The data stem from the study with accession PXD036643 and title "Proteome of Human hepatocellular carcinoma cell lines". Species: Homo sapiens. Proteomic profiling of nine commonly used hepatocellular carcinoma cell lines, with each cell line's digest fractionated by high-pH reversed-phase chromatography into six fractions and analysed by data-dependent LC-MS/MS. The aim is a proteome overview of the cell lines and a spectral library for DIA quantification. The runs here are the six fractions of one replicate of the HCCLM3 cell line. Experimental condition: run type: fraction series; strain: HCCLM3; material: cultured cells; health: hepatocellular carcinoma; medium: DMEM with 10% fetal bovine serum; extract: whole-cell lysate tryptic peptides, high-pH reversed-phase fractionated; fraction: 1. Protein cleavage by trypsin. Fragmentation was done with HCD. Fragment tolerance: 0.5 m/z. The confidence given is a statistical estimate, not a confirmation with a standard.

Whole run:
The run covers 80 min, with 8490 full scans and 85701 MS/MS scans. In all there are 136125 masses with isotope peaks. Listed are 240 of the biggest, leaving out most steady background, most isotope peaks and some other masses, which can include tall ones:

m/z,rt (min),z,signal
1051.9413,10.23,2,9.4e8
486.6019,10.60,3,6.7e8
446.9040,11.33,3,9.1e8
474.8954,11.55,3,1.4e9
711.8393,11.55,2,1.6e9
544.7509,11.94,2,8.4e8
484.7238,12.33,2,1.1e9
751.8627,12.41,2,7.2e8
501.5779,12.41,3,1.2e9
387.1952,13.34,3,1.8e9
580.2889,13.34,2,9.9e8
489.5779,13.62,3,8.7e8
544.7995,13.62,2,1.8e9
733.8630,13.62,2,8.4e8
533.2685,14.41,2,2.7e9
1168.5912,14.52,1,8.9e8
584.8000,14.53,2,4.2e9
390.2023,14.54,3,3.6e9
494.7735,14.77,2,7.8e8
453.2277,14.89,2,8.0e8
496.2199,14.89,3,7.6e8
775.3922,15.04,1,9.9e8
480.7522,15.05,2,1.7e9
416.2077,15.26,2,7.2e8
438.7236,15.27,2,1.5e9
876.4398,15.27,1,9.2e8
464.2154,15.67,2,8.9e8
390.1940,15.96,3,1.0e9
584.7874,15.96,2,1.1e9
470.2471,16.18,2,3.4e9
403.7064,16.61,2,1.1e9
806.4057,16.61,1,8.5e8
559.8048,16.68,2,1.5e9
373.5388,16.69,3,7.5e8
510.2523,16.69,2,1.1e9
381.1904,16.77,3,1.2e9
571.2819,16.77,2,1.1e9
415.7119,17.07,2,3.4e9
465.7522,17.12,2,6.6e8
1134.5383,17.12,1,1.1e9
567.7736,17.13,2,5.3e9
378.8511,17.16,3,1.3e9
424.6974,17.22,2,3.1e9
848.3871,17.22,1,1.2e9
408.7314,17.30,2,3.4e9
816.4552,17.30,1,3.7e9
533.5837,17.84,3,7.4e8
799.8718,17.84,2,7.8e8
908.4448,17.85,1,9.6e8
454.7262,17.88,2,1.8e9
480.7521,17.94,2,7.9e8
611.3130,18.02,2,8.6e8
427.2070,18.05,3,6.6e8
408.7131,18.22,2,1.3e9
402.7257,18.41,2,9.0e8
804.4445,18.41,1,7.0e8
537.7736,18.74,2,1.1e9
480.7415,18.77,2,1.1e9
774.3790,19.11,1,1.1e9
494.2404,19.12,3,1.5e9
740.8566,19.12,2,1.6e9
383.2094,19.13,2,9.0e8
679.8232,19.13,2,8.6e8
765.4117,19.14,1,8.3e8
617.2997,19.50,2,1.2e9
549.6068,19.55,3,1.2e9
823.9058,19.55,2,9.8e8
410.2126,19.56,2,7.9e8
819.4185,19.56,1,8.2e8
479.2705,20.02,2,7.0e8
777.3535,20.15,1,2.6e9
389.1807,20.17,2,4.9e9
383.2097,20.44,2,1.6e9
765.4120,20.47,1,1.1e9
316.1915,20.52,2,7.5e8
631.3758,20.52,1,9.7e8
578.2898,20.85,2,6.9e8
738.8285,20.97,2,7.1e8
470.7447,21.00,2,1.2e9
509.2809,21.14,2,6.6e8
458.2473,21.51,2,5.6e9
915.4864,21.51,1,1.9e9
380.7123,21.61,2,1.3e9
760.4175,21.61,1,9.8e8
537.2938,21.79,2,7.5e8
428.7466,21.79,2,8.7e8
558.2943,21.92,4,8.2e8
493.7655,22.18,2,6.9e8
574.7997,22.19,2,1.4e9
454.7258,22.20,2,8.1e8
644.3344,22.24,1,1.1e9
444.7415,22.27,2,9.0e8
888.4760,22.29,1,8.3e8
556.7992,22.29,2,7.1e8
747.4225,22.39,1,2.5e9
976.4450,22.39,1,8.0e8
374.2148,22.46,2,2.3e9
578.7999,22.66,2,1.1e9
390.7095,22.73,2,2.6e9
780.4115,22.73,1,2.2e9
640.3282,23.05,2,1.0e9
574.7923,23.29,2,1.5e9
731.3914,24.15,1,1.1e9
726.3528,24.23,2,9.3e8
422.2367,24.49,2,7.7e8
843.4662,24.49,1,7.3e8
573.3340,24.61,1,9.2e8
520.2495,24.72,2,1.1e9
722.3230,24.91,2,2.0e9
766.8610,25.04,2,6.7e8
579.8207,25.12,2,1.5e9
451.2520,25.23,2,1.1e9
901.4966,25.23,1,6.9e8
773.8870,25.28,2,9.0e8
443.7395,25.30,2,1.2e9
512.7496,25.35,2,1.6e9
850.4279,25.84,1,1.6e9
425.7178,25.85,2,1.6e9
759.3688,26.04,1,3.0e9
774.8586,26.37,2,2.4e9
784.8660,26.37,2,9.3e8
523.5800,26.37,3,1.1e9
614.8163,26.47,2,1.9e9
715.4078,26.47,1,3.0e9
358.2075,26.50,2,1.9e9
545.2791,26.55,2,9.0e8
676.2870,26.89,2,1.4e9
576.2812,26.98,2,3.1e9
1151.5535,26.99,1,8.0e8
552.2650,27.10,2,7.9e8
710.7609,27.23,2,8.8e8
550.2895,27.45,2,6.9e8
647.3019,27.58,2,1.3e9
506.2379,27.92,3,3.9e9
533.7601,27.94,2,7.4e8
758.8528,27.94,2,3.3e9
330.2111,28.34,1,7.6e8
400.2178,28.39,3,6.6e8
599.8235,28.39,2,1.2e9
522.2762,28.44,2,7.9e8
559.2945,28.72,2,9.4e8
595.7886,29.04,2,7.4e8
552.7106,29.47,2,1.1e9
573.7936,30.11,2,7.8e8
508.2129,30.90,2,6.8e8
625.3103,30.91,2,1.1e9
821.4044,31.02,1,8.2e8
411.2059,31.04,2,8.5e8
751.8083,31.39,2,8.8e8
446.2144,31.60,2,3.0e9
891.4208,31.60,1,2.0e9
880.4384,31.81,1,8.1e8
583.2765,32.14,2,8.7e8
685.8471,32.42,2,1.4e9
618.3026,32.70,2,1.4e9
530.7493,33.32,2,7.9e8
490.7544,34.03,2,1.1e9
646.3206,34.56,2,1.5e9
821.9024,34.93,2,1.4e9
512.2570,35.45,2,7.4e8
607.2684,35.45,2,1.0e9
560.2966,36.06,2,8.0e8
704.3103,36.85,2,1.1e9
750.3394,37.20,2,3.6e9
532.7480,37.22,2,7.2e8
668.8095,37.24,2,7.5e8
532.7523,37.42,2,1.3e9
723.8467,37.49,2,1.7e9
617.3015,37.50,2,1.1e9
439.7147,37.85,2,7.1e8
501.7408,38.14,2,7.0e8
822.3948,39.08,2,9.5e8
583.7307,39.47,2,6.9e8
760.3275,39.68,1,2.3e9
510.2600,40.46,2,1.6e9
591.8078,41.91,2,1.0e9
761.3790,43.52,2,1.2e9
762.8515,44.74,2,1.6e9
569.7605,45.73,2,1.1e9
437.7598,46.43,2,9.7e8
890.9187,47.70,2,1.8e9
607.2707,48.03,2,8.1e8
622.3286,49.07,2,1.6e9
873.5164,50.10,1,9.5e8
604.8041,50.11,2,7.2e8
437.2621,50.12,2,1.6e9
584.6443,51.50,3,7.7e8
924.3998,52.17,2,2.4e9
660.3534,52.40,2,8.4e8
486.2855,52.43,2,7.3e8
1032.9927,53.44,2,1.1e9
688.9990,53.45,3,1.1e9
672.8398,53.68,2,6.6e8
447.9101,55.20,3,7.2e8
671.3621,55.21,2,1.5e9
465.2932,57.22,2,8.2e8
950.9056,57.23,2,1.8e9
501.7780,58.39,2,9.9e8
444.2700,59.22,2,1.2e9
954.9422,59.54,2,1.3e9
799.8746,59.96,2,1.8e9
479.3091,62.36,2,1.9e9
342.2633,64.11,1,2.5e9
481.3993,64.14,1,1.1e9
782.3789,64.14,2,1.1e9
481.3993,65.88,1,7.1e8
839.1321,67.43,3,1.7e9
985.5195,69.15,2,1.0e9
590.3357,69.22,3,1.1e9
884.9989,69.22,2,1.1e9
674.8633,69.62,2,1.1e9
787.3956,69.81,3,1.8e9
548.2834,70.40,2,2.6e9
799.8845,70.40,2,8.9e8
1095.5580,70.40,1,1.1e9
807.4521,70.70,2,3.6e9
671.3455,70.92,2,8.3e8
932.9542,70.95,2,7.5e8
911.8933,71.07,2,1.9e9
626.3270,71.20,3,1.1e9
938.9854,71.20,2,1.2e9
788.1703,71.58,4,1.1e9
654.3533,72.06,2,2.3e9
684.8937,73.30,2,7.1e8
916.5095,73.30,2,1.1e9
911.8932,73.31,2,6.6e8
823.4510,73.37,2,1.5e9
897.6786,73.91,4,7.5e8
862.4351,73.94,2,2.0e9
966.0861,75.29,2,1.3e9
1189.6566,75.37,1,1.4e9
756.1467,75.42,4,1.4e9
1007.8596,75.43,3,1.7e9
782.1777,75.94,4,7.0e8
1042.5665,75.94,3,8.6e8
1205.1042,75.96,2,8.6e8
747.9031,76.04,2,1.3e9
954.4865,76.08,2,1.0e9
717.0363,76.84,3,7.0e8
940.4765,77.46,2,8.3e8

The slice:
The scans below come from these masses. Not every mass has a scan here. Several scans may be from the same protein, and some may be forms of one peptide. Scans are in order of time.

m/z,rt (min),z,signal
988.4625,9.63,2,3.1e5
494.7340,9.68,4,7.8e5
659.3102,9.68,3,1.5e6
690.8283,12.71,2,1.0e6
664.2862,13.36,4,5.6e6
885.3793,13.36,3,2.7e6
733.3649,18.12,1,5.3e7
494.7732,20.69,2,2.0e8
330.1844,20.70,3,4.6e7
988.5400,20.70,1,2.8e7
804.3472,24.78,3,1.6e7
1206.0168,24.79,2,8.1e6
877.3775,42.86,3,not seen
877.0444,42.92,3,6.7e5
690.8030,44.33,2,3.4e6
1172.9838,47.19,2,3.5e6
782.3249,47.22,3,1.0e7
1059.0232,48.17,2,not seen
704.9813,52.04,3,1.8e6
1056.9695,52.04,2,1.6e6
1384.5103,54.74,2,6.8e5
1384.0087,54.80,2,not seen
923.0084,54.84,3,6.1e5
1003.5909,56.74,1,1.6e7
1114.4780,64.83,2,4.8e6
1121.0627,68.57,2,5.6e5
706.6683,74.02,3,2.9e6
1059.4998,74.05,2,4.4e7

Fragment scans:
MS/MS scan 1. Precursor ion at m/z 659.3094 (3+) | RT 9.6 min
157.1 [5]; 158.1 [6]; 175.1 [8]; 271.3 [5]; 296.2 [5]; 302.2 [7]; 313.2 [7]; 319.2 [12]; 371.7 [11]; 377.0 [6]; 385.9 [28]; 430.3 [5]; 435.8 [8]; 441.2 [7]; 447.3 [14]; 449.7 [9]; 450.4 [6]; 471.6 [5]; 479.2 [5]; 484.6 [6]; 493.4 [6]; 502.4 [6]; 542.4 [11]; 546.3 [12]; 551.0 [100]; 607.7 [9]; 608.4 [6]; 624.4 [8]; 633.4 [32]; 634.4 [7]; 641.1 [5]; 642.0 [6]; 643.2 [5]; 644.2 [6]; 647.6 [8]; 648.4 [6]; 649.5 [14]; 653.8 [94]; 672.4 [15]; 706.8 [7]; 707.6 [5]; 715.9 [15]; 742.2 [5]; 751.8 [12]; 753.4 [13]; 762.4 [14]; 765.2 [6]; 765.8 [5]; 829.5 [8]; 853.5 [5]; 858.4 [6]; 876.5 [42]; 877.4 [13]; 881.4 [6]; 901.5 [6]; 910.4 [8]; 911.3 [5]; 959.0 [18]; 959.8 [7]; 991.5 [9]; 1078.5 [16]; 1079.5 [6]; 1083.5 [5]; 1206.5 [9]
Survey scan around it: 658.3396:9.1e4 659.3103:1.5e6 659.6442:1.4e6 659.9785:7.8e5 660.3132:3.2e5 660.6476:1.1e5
Proposed sequence: RRPSGSEQSDNESVQSGR
Match confidence: very strong
Peak assignments: 158.1 -> y1-17, 175.1 -> y1, 296.2 -> b2-17, 302.2 -> y3-17, 313.2 -> b2, 319.2 -> y3, 385.9 -> b7^2, 447.3 -> y4, 449.7 -> b8^2, 479.2 -> b4-18, 493.4 -> b9^2, 546.3 -> y5, 551.0 -> b10^2, 607.7 -> b11^2 or y17^3, 624.4 -> b6-17, 633.4 -> y6, 634.4 -> y6 iso1, 672.4 -> b12^2, 706.8 -> b13-18^2, 715.9 -> b13^2, 753.4 -> b7-17, 762.4 -> y7, 829.5 -> b15^2, 858.4 -> y8-18, 876.5 -> y8, 877.4 -> y8 iso1, 881.4 -> b8-17, 910.4 -> y17^2, 991.5 -> y9, 1078.5 -> y10, 1079.5 -> y10 iso1, 1083.5 -> b10-17, 1206.5 -> y11

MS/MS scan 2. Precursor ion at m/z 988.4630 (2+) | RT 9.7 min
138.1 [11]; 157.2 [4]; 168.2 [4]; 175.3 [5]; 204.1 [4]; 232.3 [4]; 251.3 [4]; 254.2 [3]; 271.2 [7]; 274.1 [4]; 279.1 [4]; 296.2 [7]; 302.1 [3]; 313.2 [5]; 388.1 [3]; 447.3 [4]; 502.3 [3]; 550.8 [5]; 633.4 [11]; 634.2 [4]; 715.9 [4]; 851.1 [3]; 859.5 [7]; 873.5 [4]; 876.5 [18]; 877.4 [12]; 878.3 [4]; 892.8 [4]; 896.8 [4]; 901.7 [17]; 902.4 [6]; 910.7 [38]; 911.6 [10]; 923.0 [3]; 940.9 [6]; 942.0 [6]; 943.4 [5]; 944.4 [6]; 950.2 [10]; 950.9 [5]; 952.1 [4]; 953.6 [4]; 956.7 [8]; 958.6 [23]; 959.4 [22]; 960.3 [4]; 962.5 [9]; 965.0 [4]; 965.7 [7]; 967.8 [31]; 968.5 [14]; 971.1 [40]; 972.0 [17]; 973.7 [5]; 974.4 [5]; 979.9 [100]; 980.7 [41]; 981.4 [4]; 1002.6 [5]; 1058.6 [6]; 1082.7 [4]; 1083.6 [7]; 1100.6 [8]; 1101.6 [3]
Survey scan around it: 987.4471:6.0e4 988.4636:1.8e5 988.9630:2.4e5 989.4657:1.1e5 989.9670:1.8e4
The same neutral mass as scan 1, in a different charge state and at about the same time. Recurring here: that scan's b2, y1, y4, y6, y8 and y17^2.
Proposed sequence: RRPSGSEQSDNESVQSGR
Match confidence: strong
Peak assignments: 157.2 -> y1-18, 175.3 -> y1, 232.3 -> y2, 296.2 -> b2-17, 302.1 -> y3-17, 313.2 -> b2, 447.3 -> y4, 633.4 -> y6, 634.2 -> y6 iso1, 859.5 -> y8-17, 876.5 -> y8, 877.4 -> y8 iso1, 901.7 -> b17^2 or y17-18^2, 910.7 -> y17^2, 968.5 -> b9-17, 974.4 -> y9-17, 1082.7 -> b10-18, 1083.6 -> b10-17, 1100.6 -> b10, 1101.6 -> b10 iso1

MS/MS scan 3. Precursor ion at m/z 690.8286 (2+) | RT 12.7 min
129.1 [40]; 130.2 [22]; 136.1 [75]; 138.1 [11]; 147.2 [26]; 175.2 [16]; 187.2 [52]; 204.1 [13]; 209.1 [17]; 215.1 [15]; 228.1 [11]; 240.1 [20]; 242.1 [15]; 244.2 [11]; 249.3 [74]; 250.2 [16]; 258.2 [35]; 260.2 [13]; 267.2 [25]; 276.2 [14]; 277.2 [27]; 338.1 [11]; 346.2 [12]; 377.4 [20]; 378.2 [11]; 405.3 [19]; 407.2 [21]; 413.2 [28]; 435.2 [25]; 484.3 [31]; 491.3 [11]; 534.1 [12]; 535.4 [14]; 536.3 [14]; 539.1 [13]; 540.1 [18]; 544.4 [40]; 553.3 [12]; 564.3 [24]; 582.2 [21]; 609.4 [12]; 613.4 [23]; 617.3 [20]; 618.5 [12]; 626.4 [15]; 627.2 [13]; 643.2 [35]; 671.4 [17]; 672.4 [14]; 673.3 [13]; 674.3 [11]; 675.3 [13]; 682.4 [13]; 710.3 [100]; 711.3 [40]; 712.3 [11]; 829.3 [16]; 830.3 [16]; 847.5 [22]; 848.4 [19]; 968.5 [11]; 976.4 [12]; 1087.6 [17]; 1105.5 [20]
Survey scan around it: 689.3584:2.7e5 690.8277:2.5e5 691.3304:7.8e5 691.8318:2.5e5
Proposed sequence: YLQEHPEAHEK
Match confidence: very strong
Peak assignments: 129.1 -> y1-18, 147.2 -> y1, 249.3 -> a2, 258.2 -> y2-18, 276.2 -> y2, 277.2 -> b2, 405.3 -> b3, 413.2 -> y3, 484.3 -> y4, 613.4 -> y5, 671.4 -> b5, 710.3 -> y6, 711.3 -> y6 iso1, 847.5 -> y7, 968.5 -> b8, 976.4 -> y8, 1105.5 -> b9

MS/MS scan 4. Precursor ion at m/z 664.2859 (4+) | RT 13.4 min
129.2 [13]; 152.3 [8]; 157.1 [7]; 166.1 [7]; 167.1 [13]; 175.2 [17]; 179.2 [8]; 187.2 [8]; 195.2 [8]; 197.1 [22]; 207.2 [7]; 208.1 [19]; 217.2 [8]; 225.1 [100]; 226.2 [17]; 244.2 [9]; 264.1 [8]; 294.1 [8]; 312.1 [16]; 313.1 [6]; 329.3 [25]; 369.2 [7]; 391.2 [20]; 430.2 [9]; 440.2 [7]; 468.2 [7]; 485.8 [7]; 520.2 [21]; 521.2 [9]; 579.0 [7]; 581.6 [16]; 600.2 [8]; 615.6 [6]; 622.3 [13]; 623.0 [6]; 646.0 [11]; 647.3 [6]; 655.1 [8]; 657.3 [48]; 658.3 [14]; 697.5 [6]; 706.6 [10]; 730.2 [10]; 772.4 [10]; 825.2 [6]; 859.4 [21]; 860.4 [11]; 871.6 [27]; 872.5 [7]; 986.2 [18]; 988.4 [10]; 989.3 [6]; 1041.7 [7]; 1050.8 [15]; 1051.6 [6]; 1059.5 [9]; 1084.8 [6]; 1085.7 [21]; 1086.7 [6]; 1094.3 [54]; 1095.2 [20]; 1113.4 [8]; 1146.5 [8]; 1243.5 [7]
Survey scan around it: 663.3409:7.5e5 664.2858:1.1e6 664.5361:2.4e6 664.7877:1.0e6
Proposed sequence: SHSGVSENDSRPASPSAESDHESER
Match confidence: very strong
Peak assignments: 175.2 -> y1, 197.1 -> a2, 207.2 -> b2-18, 225.1 -> b2, 294.1 -> b3-18, 312.1 -> b3, 329.3 -> y5^2, 369.2 -> b4, 391.2 -> y3, 430.2 -> y7^2, 440.2 -> a5, 468.2 -> b5, 520.2 -> y4, 521.2 -> y4 iso1, 579.0 -> b11^2, 581.6 -> y16^3, 657.3 -> y5, 658.3 -> y5 iso1, 697.5 -> b14-18^2, 706.6 -> b14^2, 772.4 -> y6, 859.4 -> y7, 860.4 -> y7 iso1, 871.6 -> y16^2, 986.2 -> y18^2, 988.4 -> y8, 989.3 -> y8 iso1, 1050.8 -> y19^2, 1059.5 -> y9, 1094.3 -> y20^2, 1146.5 -> y10, 1243.5 -> y11

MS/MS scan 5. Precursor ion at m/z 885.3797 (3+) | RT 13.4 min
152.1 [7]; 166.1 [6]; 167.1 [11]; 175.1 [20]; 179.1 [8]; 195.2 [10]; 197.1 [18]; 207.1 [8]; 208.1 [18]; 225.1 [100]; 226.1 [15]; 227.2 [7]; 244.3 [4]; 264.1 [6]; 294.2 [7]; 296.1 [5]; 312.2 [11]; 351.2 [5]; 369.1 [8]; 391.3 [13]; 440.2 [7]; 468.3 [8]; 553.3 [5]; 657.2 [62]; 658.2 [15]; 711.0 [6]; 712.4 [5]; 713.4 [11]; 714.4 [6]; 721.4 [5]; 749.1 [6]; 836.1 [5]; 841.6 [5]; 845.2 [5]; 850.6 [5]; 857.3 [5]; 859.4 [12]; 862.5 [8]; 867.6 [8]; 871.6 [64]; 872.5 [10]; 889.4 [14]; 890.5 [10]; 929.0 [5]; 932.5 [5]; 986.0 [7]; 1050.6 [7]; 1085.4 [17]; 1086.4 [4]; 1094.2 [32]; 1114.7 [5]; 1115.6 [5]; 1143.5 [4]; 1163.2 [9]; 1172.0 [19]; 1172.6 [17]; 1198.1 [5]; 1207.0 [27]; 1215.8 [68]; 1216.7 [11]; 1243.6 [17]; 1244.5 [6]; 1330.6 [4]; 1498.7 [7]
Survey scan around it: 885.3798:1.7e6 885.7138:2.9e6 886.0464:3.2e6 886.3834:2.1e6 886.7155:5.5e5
The same neutral mass as scan 4, in a different charge state and at about the same time. Shared peaks include that scan's y3, y5, y7, y11, y16^2, y18^2, y19^2 and y20^2.
Proposed sequence: SHSGVSENDSRPASPSAESDHESER
Match confidence: very strong
Peak assignments: 175.1 -> y1, 197.1 -> a2, 207.1 -> b2-18, 208.1 -> b2-17, 225.1 -> b2, 294.2 -> b3-18, 312.2 -> b3, 351.2 -> b4-18, 369.1 -> b4, 391.3 -> y3, 440.2 -> a5, 468.3 -> b5, 657.2 -> y5, 658.2 -> y5 iso1, 859.4 -> y7, 862.5 -> y16-18^2, 871.6 -> y16^2, 889.4 -> b18-18^2, 929.0 -> y17^2, 986.0 -> y18^2, 1050.6 -> y19^2, 1085.4 -> y20-17^2 or y20-18^2, 1094.2 -> y20^2, 1143.5 -> y21^2, 1163.2 -> y22-18^2, 1172.0 -> y22^2, 1215.8 -> y23^2, 1243.6 -> y11, 1244.5 -> y11 iso1, 1330.6 -> y12, 1498.7 -> y14

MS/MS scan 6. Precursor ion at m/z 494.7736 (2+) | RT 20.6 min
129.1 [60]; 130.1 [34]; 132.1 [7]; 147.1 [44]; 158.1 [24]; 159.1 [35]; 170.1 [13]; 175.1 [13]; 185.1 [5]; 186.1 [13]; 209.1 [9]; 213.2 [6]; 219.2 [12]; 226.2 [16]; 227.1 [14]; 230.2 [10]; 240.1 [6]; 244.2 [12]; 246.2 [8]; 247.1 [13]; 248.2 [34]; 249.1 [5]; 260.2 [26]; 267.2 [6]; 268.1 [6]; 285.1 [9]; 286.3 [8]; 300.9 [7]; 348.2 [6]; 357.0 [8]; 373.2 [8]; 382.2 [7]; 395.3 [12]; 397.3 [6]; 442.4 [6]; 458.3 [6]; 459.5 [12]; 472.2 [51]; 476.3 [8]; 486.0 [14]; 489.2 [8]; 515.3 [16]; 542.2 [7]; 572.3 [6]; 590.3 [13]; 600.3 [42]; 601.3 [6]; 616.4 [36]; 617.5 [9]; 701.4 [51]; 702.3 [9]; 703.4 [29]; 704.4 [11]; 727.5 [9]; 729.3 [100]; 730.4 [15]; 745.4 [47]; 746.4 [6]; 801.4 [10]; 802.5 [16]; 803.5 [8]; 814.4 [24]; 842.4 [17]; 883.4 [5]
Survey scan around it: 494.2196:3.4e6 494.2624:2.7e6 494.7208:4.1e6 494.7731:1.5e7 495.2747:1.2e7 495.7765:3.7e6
Proposed sequence: SRLDQELK
Match confidence: strong
Peak assignments: 129.1 -> y1-18, 147.1 -> y1, 226.2 -> b2-18, 244.2 -> b2, 260.2 -> y2, 373.2 -> y6^2, 472.2 -> b4, 486.0 -> precursor-18^2, 572.3 -> a5, 600.3 -> b5, 601.3 -> b5 iso1, 729.3 -> b6, 730.4 -> b6 iso1, 745.4 -> y6, 746.4 -> y6 iso1, 814.4 -> a7, 842.4 -> b7, 883.4 -> y7-18

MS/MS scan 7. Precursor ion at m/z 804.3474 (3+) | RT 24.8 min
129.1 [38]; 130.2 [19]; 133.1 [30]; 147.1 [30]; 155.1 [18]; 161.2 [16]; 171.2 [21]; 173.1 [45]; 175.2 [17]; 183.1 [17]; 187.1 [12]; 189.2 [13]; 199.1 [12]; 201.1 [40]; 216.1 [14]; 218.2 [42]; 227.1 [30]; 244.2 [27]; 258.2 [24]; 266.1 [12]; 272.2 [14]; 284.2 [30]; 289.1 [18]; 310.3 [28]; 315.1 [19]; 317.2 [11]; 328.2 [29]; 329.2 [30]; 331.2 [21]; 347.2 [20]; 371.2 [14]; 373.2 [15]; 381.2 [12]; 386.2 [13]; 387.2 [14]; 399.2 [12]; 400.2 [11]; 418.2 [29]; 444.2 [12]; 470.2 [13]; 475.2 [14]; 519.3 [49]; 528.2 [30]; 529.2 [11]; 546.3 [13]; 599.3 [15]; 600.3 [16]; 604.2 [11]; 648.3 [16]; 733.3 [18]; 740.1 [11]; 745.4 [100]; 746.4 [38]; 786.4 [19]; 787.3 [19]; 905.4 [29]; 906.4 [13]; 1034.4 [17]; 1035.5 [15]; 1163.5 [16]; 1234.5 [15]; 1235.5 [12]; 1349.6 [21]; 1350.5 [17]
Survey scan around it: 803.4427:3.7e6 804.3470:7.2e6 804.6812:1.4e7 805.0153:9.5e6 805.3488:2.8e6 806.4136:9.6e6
Proposed sequence: LSTSQDAAC(+57.02)KDAEEC(+57.02)PETAEAK
Match confidence: very strong
Peak assignments: 129.1 -> y1-18, 147.1 -> y1, 173.1 -> a2, 183.1 -> b2-18, 201.1 -> b2, 218.2 -> y2, 284.2 -> b3-18, 329.2 -> y3-18, 347.2 -> y3, 371.2 -> b4-18, 373.2 -> y7^2, 418.2 -> y4, 519.3 -> y5, 648.3 -> y6, 745.4 -> y7, 746.4 -> y7 iso1, 905.4 -> y8, 1034.4 -> y9, 1163.5 -> y10, 1234.5 -> y11, 1235.5 -> y11 iso1, 1349.6 -> y12, 1350.5 -> y12 iso1

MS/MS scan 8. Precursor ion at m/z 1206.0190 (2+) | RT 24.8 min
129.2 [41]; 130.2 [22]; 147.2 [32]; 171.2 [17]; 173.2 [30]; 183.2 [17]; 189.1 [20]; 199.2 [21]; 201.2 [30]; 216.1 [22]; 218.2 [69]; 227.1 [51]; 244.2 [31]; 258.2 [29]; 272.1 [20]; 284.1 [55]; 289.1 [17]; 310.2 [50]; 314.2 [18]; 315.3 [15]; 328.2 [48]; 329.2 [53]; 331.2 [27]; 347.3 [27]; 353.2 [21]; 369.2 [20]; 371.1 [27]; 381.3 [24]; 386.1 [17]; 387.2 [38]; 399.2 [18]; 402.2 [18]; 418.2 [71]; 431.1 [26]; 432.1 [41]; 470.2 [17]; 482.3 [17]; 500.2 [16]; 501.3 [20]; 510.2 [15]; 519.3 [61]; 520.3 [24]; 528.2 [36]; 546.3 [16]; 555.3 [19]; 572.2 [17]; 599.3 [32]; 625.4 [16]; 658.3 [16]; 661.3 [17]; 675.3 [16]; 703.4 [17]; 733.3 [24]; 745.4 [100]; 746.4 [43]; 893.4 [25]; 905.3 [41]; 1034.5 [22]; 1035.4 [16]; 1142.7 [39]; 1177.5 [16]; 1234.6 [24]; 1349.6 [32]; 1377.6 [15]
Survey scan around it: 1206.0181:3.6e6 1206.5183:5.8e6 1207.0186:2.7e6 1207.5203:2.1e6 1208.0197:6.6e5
The same neutral mass as scan 7, in a different charge state and at about the same time. Shared peaks include that scan's y3, y4, y5, y7, y8, y9, y11 and y12.
Proposed sequence: LSTSQDAAC(+57.02)KDAEEC(+57.02)PETAEAK
Match confidence: very strong
Peak assignments: 147.2 -> y1, 173.2 -> a2, 183.2 -> b2-18, 201.2 -> b2, 218.2 -> y2, 284.1 -> b3-18, 329.2 -> y3-18, 347.3 -> y3, 418.2 -> y4, 500.2 -> b5-17, 501.3 -> y5-18, 519.3 -> y5, 520.3 -> y5 iso1, 675.3 -> y12^2 or a7, 703.4 -> b7, 745.4 -> y7, 746.4 -> y7 iso1, 905.3 -> y8, 1034.5 -> y9, 1035.4 -> y9 iso1, 1177.5 -> b11, 1234.6 -> y11, 1349.6 -> y12, 1377.6 -> b13

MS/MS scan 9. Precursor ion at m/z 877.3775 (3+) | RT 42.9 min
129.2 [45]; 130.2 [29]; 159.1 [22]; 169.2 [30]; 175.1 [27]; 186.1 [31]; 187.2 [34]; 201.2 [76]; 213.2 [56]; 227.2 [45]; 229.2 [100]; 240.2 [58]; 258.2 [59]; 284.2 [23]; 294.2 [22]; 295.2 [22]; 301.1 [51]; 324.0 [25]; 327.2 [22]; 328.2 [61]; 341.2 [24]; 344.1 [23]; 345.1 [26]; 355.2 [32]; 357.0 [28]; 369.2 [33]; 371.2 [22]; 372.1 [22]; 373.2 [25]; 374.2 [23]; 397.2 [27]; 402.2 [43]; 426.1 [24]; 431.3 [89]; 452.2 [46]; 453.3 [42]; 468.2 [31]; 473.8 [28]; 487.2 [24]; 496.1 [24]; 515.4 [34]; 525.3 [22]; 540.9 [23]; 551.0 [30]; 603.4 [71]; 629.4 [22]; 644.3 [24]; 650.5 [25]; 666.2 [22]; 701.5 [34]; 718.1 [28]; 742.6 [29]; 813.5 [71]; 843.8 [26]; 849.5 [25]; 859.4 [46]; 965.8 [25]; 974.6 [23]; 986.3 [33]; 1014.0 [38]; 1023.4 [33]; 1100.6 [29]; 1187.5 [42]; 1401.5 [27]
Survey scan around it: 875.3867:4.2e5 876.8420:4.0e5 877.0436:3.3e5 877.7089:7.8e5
Proposed sequence: DLVASVPDMQGDGEDNHMDGDKGAR isolated at M+1
Match confidence: strong
Peak assignments: 175.1 -> y1, 201.2 -> a2, 229.2 -> b2, 328.2 -> b3, 371.2 -> a4, 431.3 -> y4, 468.2 -> y13^3 or b5-18, 525.3 -> y15^3, 551.0 -> y10^2, 603.4 -> y6, 701.5 -> y13^2, 813.5 -> b16-18^2, 849.5 -> y8, 974.6 -> y18^2, 986.3 -> y9, 1014.0 -> b19^2, 1100.6 -> y10, 1401.5 -> y13

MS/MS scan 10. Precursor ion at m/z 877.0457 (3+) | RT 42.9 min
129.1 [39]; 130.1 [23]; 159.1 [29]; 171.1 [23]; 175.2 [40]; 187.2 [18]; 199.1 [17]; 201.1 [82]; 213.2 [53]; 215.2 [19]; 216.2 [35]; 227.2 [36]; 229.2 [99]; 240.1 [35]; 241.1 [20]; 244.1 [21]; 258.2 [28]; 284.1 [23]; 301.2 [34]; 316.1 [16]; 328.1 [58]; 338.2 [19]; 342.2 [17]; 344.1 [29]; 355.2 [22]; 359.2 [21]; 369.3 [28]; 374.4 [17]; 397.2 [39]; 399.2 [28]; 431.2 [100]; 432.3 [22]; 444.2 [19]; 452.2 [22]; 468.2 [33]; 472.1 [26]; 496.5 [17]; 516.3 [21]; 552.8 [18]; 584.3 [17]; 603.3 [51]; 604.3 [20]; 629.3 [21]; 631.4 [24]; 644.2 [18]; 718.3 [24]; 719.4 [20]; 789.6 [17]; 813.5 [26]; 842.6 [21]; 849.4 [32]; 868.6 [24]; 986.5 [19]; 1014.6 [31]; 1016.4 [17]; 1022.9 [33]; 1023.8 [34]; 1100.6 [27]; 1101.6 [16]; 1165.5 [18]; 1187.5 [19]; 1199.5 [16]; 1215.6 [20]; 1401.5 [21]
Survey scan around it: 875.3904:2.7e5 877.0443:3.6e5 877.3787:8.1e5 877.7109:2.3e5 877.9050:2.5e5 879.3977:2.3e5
Proposed sequence: DLVASVPDMQGDGEDNHMDGDKGAR
Match confidence: very strong
Peak assignments: 175.2 -> y1, 201.1 -> a2, 216.2 -> y4^2, 229.2 -> b2, 328.1 -> b3, 399.2 -> b4, 431.2 -> y4, 432.3 -> y4 iso1, 468.2 -> y13^3 or b5-18, 603.3 -> y6, 604.3 -> y6 iso1, 718.3 -> y7, 849.4 -> y8, 986.5 -> y9, 1022.9 -> y19^2, 1100.6 -> y10, 1101.6 -> y10 iso1, 1215.6 -> y11, 1401.5 -> y13

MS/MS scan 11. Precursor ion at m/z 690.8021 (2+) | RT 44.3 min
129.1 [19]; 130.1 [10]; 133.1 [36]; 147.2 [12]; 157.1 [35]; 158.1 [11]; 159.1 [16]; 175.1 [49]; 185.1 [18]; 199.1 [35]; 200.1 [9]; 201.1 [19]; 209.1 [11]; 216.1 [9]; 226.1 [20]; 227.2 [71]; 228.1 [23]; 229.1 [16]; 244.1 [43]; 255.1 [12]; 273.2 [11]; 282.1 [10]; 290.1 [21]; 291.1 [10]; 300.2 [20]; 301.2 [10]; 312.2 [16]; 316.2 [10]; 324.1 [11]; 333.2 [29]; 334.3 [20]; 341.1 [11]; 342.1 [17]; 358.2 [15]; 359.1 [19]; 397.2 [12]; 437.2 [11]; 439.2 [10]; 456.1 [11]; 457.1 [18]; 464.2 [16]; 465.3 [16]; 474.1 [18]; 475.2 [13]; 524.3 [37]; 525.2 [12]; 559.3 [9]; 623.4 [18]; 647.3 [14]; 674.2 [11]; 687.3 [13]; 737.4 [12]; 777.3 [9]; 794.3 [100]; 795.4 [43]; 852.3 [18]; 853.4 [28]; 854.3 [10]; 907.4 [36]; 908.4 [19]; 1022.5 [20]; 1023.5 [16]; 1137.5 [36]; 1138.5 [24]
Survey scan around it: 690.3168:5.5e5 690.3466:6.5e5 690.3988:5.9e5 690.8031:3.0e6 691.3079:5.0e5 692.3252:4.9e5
Proposed sequence: DQDDIGNVSFDR
Match confidence: very strong
Peak assignments: 157.1 -> y1-18, 175.1 -> y1, 216.1 -> a2, 226.1 -> b2-18, 244.1 -> b2, 273.2 -> y2-17, 290.1 -> y2, 341.1 -> b3-18, 342.1 -> b3-17, 359.1 -> b3, 437.2 -> y3, 456.1 -> b4-18, 457.1 -> b4-17, 474.1 -> b4, 524.3 -> y4, 525.2 -> y4 iso1, 559.3 -> a5, 623.4 -> y5, 737.4 -> y6, 777.3 -> y7-17, 794.3 -> y7, 795.4 -> y7 iso1, 907.4 -> y8, 908.4 -> y8 iso1, 1022.5 -> y9, 1023.5 -> y9 iso1, 1137.5 -> y10, 1138.5 -> y10 iso1

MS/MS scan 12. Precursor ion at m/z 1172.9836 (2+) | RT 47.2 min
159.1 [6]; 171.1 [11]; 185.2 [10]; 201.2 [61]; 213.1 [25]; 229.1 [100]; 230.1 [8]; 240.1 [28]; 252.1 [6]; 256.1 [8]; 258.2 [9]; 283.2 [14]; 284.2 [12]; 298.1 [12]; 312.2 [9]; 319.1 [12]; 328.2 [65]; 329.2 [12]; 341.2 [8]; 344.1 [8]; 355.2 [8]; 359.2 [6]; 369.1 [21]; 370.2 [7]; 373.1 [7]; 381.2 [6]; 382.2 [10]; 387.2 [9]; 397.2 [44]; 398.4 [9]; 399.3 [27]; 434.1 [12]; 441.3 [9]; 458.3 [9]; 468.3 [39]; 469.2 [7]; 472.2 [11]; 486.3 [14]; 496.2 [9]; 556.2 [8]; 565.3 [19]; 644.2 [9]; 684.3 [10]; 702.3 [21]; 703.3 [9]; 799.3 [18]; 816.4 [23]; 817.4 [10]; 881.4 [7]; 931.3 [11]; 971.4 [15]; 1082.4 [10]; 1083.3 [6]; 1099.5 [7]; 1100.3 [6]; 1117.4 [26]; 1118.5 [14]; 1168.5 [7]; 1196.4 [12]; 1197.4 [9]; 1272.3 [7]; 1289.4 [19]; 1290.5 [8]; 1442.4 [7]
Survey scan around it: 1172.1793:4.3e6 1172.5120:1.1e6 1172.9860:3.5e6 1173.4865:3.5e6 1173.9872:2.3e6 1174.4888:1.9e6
Against scan 10, the neutral mass is about 284.16 Da lighter. Shared peaks include that scan's b2, b3 and b4. Shifted by that mass: that scan's y6 to 319.1 (y3 here), y7 to 434.1 (y4 here), y8 to 565.3 (y5 here), y9 to 702.3 (y6 here), y10 to 816.4 (y7 here).
Proposed sequence: DLVASVPDMQGDGEDNHMDGDK
Match confidence: very strong
Peak assignments: 201.2 -> a2, 229.1 -> b2, 319.1 -> y3, 328.2 -> b3, 381.2 -> b4-18, 382.2 -> b4-17, 399.3 -> b4, 434.1 -> y4, 458.3 -> a5, 468.3 -> b5-18, 486.3 -> b5, 565.3 -> y5, 684.3 -> y6-18, 702.3 -> y6, 703.3 -> y6 iso1, 799.3 -> y7-17, 816.4 -> y7, 817.4 -> y7 iso1, 931.3 -> y8, 1099.5 -> y10-18, 1117.4 -> y10, 1118.5 -> y10 iso1, 1272.3 -> y12-17, 1289.4 -> y12, 1290.5 -> y12 iso1

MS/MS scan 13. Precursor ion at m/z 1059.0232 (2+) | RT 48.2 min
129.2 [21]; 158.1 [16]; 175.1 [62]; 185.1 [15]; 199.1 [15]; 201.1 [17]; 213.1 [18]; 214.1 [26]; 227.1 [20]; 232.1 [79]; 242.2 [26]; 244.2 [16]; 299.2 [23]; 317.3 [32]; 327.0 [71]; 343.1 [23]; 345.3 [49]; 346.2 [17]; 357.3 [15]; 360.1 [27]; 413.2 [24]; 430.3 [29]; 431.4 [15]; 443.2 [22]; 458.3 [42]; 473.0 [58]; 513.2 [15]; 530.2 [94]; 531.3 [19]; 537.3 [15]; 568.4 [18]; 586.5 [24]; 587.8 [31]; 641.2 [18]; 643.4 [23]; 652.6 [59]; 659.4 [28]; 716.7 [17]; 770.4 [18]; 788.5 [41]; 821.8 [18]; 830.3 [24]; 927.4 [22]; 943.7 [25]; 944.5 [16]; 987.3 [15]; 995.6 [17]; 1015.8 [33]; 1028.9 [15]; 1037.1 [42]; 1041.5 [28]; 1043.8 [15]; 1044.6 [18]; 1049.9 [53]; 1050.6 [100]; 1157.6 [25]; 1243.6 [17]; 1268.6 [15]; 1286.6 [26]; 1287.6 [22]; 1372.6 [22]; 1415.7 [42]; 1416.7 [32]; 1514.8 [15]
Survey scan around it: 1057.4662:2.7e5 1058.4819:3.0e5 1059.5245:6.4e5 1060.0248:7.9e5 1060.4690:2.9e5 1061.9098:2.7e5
Proposed sequence: SGSLLQVEETEREEGLGAGR
Match confidence: very strong
Peak assignments: 158.1 -> y1-17, 175.1 -> y1, 214.1 -> b3-18, 232.1 -> y2 or b3, 343.1 -> y4-17, 345.3 -> b4, 360.1 -> y4, 430.3 -> a5, 458.3 -> b5, 513.2 -> y6-17, 530.2 -> y6, 531.3 -> y6 iso1, 537.3 -> y10^2, 568.4 -> b6-18, 586.5 -> b6, 587.8 -> y11^2, 652.6 -> y12^2, 659.4 -> y7, 716.7 -> y13^2, 770.4 -> y8-18, 788.5 -> y8, 927.4 -> y9-17, 943.7 -> y17^2 or b18^2, 944.5 -> y9, 987.3 -> y18^2, 1015.8 -> y19^2, 1044.6 -> b10, 1049.9 -> precursor-18^2, 1157.6 -> y11-17, 1286.6 -> y12-17, 1287.6 -> y12-17 iso1, 1415.7 -> y13-17, 1416.7 -> y13-17 iso1, 1514.8 -> y14-17

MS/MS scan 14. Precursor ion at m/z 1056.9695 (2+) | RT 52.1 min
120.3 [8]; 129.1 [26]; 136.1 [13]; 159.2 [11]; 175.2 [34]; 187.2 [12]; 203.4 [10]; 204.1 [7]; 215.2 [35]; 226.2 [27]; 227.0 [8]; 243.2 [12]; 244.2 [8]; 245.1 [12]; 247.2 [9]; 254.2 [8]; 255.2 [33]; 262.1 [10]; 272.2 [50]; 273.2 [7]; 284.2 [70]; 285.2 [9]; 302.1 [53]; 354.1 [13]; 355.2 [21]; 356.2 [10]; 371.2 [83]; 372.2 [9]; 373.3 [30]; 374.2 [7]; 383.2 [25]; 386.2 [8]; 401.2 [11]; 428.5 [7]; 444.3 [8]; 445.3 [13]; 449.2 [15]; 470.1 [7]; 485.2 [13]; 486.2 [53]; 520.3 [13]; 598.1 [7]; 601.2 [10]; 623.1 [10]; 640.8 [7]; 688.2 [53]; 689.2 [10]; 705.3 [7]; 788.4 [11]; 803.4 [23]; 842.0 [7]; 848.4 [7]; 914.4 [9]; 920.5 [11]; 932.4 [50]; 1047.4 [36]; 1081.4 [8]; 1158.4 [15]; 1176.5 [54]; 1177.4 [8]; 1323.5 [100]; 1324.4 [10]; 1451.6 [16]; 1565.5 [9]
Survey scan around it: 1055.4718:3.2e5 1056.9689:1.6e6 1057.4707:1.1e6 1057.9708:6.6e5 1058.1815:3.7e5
Proposed sequence: VDSVFNKFEDEDSDDVPR
Match confidence: very strong
Peak assignments: 175.2 -> y1, 187.2 -> a2, 215.2 -> b2, 254.2 -> y2-18, 255.2 -> y2-17, 272.2 -> y2, 284.2 -> b3-18, 302.1 -> b3, 371.2 -> y3, 372.2 -> y3 iso1, 373.3 -> a4, 383.2 -> b4-18, 401.2 -> b4, 486.2 -> y4, 520.3 -> a5, 601.2 -> y5, 688.2 -> y6, 689.2 -> y6 iso1, 803.4 -> y7, 914.4 -> y8-18, 920.5 -> b8-17, 932.4 -> y8, 1047.4 -> y9, 1158.4 -> y10-18, 1176.5 -> y10, 1177.4 -> y10 iso1, 1323.5 -> y11, 1324.4 -> y11 iso1, 1451.6 -> y12, 1565.5 -> y13

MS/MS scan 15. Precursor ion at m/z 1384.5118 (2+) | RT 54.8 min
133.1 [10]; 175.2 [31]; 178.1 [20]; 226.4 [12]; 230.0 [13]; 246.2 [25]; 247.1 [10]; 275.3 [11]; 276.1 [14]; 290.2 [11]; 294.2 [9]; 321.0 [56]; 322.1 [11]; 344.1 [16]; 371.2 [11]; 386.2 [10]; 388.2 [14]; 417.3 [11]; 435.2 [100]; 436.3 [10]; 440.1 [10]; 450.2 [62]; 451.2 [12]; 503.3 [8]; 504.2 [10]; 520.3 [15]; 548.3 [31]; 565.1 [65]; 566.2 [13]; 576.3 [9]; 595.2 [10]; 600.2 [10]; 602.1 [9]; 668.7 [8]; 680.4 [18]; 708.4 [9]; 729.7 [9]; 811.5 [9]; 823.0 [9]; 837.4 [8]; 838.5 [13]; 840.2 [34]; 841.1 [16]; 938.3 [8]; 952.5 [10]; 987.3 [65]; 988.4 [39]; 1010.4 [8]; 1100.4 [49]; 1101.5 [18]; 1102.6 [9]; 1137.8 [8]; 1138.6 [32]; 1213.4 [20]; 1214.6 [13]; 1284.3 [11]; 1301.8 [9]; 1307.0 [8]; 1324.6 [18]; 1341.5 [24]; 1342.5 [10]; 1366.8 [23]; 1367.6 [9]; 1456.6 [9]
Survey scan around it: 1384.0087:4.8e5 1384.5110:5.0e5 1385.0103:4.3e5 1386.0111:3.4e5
Proposed sequence: C(+57.02)C(+57.02)NIC(+57.02)GTSENDDQLLFC(+57.02)DDC(+57.02)DR isolated at M+1
Match confidence: very strong
Peak assignments: 133.1 -> a1, 175.2 -> y1, 290.2 -> y2, 321.0 -> b2, 435.2 -> b3, 436.3 -> b3 iso1, 450.2 -> y3, 451.2 -> y3 iso1, 548.3 -> b4, 565.1 -> y4, 566.2 -> y4 iso1, 680.4 -> y5 or a5, 840.2 -> y6, 841.1 -> y6 iso1, 987.3 -> y7, 988.4 -> y7 iso1, 1100.4 -> y8, 1101.5 -> y8 iso1, 1213.4 -> y9, 1214.6 -> y9 iso1, 1324.6 -> y10-17, 1341.5 -> y10, 1342.5 -> y10 iso1, 1456.6 -> y11

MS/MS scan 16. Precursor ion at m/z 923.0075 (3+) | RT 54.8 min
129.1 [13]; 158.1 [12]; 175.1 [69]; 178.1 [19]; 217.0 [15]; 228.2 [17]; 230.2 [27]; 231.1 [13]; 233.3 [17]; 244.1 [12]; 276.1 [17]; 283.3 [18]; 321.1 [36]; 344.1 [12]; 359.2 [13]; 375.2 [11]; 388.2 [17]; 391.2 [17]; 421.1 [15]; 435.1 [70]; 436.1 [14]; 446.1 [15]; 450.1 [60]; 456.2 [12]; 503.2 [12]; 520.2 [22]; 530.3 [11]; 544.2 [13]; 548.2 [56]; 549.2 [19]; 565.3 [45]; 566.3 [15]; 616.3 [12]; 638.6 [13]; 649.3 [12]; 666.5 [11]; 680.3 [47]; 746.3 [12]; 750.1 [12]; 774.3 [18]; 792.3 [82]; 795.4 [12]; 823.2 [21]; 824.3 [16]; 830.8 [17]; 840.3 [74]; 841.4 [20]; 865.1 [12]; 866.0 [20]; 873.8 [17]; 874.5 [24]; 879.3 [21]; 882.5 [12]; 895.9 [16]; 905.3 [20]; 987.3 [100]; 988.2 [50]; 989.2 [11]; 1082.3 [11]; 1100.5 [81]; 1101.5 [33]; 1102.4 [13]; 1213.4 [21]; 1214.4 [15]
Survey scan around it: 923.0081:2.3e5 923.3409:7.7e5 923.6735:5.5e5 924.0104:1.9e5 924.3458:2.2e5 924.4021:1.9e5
Proposed sequence: C(+57.02)C(+57.02)NIC(+57.02)GTSENDDQLLFC(+57.02)DDC(+57.02)DR
Match confidence: very strong
Peak assignments: 158.1 -> y1-17, 175.1 -> y1, 283.3 -> y4^2, 321.1 -> b2, 435.1 -> b3, 436.1 -> b3 iso1, 450.1 -> y3, 530.3 -> b4-18, 548.2 -> b4, 549.2 -> b4 iso1, 565.3 -> y4, 566.3 -> y4 iso1, 680.3 -> y5, 840.3 -> y6, 841.4 -> y6 iso1, 987.3 -> y7, 988.2 -> y7 iso1, 1082.3 -> b9, 1100.5 -> y8, 1101.5 -> y8 iso1, 1213.4 -> y9, 1214.4 -> y9 iso1

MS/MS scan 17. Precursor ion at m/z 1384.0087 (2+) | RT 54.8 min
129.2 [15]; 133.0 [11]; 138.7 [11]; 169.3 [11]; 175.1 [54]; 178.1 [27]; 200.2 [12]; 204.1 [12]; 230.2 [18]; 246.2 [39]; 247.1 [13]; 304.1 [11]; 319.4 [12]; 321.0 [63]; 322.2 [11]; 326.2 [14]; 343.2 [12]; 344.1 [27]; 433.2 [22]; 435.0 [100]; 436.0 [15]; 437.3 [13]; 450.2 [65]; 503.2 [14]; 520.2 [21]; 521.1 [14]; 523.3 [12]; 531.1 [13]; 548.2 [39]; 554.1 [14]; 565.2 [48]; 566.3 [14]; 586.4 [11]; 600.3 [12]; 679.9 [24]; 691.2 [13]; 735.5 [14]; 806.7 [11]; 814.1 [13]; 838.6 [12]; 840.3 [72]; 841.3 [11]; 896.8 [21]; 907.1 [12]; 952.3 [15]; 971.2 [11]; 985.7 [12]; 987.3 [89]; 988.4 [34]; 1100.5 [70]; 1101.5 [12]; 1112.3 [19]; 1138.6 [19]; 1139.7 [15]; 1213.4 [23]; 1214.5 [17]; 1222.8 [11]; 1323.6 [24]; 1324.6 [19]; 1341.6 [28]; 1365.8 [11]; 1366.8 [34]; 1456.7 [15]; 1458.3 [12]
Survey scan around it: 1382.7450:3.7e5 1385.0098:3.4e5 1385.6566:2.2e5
Same neutral mass as scan 16, in a different charge state and at about the same time. The peaks in common include that scan's b4, y1, y3, y4, y6, y7, y8 and y9.
Proposed sequence: C(+57.02)C(+57.02)NIC(+57.02)GTSENDDQLLFC(+57.02)DDC(+57.02)DR
Match confidence: very strong
Peak assignments: 133.0 -> a1, 175.1 -> y1, 321.0 -> b2, 433.2 -> y3-17, 435.0 -> b3, 436.0 -> b3 iso1, 450.2 -> y3, 520.2 -> a4, 531.1 -> b4-17, 548.2 -> b4, 565.2 -> y4, 566.3 -> y4 iso1, 691.2 -> b5-17, 840.3 -> y6, 841.3 -> y6 iso1, 987.3 -> y7, 988.4 -> y7 iso1, 1100.5 -> y8, 1101.5 -> y8 iso1, 1213.4 -> y9, 1214.5 -> y9 iso1, 1323.6 -> y10-18, 1324.6 -> y10-18 iso1, 1341.6 -> y10, 1456.7 -> y11

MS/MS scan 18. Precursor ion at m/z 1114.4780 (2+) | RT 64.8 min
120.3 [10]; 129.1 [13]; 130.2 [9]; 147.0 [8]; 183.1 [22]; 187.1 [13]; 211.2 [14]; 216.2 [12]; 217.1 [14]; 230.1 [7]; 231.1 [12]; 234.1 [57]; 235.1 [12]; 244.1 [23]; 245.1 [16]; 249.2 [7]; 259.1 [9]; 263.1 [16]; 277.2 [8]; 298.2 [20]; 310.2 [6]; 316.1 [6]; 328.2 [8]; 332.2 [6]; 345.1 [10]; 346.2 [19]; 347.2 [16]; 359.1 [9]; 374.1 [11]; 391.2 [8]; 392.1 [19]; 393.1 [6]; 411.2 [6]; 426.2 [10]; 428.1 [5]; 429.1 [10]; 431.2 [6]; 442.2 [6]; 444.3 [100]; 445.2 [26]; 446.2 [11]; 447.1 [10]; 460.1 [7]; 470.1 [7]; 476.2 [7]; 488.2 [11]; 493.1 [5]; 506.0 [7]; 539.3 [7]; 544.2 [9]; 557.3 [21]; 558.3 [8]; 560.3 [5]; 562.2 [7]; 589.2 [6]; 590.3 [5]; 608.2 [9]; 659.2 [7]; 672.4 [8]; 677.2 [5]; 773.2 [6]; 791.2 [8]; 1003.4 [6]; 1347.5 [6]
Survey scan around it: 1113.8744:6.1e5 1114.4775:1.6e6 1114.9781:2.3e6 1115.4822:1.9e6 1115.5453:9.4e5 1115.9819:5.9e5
Proposed sequence: GGEFDEFVNDDTDDDLPISK
Match confidence: very strong
Peak assignments: 120.3 -> immonium F, 129.1 -> y1-18, 147.0 -> y1, 216.2 -> a3 or y2-18, 217.1 -> y2-17, 234.1 -> y2, 244.1 -> b3, 347.2 -> y3, 374.1 -> b4-17, 391.2 -> b4, 426.2 -> y4-18, 444.3 -> y4, 445.2 -> y4 iso1, 488.2 -> b5-18, 506.0 -> b5, 539.3 -> y5-18, 557.3 -> y5, 558.3 -> y5 iso1, 608.2 -> y11-18^2, 672.4 -> y6, 1003.4 -> y9, 1347.5 -> y12

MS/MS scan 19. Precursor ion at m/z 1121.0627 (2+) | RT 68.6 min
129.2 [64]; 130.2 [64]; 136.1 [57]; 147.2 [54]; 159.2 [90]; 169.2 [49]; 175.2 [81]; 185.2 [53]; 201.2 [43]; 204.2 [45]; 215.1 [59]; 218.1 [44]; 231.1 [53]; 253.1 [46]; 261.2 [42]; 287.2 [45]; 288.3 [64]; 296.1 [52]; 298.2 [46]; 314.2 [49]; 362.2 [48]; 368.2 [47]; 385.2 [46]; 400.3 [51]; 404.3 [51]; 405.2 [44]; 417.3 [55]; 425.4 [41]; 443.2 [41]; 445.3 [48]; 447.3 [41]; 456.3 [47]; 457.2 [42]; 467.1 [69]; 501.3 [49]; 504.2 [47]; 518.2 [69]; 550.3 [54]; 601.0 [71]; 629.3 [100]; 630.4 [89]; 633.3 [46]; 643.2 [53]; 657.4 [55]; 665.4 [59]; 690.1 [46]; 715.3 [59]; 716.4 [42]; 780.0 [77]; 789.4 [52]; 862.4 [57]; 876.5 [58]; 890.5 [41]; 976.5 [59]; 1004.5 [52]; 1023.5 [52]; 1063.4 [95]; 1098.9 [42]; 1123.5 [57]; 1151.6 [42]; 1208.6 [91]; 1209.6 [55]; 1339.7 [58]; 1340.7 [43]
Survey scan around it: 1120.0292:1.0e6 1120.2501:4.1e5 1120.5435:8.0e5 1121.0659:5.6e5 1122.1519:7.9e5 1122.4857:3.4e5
Proposed sequence: VDFLGEAGIMGQFSHHNIIR
Match confidence: very strong
Peak assignments: 175.2 -> y1, 215.1 -> b2, 288.3 -> y2, 362.2 -> b3, 789.4 -> b8 or y6, 876.5 -> y7, 1023.5 -> y8, 1151.6 -> y9, 1208.6 -> y10, 1209.6 -> y10 iso1, 1339.7 -> y11, 1340.7 -> y11 iso1

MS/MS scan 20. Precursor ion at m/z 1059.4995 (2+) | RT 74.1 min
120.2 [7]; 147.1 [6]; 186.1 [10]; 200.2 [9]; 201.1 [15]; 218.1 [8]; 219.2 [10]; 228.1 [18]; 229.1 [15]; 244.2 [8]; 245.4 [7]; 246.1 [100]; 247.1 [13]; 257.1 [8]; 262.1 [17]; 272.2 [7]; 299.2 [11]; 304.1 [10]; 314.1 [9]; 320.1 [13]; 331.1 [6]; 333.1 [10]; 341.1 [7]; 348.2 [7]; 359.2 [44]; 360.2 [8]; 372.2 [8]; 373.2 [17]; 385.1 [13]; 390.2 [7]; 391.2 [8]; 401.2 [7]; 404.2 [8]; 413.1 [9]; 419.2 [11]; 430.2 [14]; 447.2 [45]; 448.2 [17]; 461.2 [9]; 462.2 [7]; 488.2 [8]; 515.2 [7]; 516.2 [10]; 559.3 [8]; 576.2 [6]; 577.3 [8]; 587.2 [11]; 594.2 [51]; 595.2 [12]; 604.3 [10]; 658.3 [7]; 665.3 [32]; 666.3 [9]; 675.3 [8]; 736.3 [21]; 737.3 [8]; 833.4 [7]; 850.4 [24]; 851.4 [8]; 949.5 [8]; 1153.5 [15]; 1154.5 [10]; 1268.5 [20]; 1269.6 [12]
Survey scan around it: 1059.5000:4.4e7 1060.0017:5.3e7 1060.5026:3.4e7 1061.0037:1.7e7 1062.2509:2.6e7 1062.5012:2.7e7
Proposed sequence: MNLASSFVN(+0.98)GFVNAAFGQDK
Match confidence: very strong
Peak assignments: 120.2 -> immonium F, 147.1 -> y1, 218.1 -> a2, 228.1 -> b2-18, 244.2 -> y2-18, 246.1 -> b2, 262.1 -> y2, 331.1 -> a3, 341.1 -> b3-18, 359.2 -> b3, 360.2 -> b3 iso1, 372.2 -> y3-18, 373.2 -> y3-17, 390.2 -> y3, 413.1 -> b4-17, 430.2 -> b4, 447.2 -> y4, 448.2 -> y4 iso1, 587.2 -> b6-17, 594.2 -> y5, 595.2 -> y5 iso1, 604.3 -> b6, 665.3 -> y6, 666.3 -> y6 iso1, 675.3 -> y13-18^2, 736.3 -> y7, 737.3 -> y7 iso1, 850.4 -> y8 or b8, 949.5 -> y9, 1153.5 -> y11, 1154.5 -> y11 iso1, 1268.5 -> y12 or b12

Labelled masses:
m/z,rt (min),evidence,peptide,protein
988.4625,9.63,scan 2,RRPSGSEQSDNESVQSGR,CTR9
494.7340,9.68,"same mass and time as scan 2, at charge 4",RRPSGSEQSDNESVQSGR,CTR9
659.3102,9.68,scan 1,RRPSGSEQSDNESVQSGR,CTR9
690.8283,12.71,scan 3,YLQEHPEAHEK,DOCK1
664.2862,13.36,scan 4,SHSGVSENDSRPASPSAESDHESER,CTR9
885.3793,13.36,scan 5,SHSGVSENDSRPASPSAESDHESER,CTR9
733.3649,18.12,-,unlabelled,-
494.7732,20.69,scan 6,SRLDQELK,-
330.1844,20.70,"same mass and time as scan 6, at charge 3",SRLDQELK,-
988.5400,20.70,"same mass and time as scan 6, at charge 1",SRLDQELK,-
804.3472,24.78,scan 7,LSTSQDAAC(+57.02)KDAEEC(+57.02)PETAEAK,PPP6R3
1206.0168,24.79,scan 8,LSTSQDAAC(+57.02)KDAEEC(+57.02)PETAEAK,PPP6R3
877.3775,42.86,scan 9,DLVASVPDMQGDGEDNHMDGDKGAR isolated at M+1,DRAP1
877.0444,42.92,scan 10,DLVASVPDMQGDGEDNHMDGDKGAR,DRAP1
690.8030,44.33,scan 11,DQDDIGNVSFDR,PPP6R3
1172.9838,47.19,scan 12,DLVASVPDMQGDGEDNHMDGDK,DRAP1
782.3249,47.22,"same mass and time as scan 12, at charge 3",DLVASVPDMQGDGEDNHMDGDK,DRAP1
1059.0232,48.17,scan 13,SGSLLQVEETEREEGLGAGR,SSH1
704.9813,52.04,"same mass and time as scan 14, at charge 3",VDSVFNKFEDEDSDDVPR,RBM25
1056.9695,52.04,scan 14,VDSVFNKFEDEDSDDVPR,RBM25
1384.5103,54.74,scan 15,C(+57.02)C(+57.02)NIC(+57.02)GTSENDDQLLFC(+57.02)DDC(+57.02)DR isolated at M+1,DPF2
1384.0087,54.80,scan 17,C(+57.02)C(+57.02)NIC(+57.02)GTSENDDQLLFC(+57.02)DDC(+57.02)DR,DPF2
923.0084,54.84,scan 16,C(+57.02)C(+57.02)NIC(+57.02)GTSENDDQLLFC(+57.02)DDC(+57.02)DR,DPF2
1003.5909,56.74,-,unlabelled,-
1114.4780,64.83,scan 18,GGEFDEFVNDDTDDDLPISK,CTR9
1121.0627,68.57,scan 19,VDFLGEAGIMGQFSHHNIIR,EPHA2
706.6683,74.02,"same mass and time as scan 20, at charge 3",MNLASSFVN(+0.98)GFVNAAFGQDK,PSMD2
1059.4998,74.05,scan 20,MNLASSFVN(+0.98)GFVNAAFGQDK,PSMD2

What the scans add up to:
- Scans 1, 2, 4, 5 and 18: 3 peptides of RNA polymerase-associated protein CTR9 homolog (CTR9, Q6PD62). These scans cover residues 914-933 and 1094-1136 of its 1173 residues.
- Scans 7, 8 and 11: 2 peptides of Serine/threonine-protein phosphatase 6 regulatory subunit 3 (PPP6R3, Q5H9R7). These scans cover residues 571-582 and 822-843 of its 873 residues.
- Scans 9, 10 and 12: 2 peptides of Dr1-associated corepressor (DRAP1, Q14919). These scans cover residues 85-109 of its 205 residues.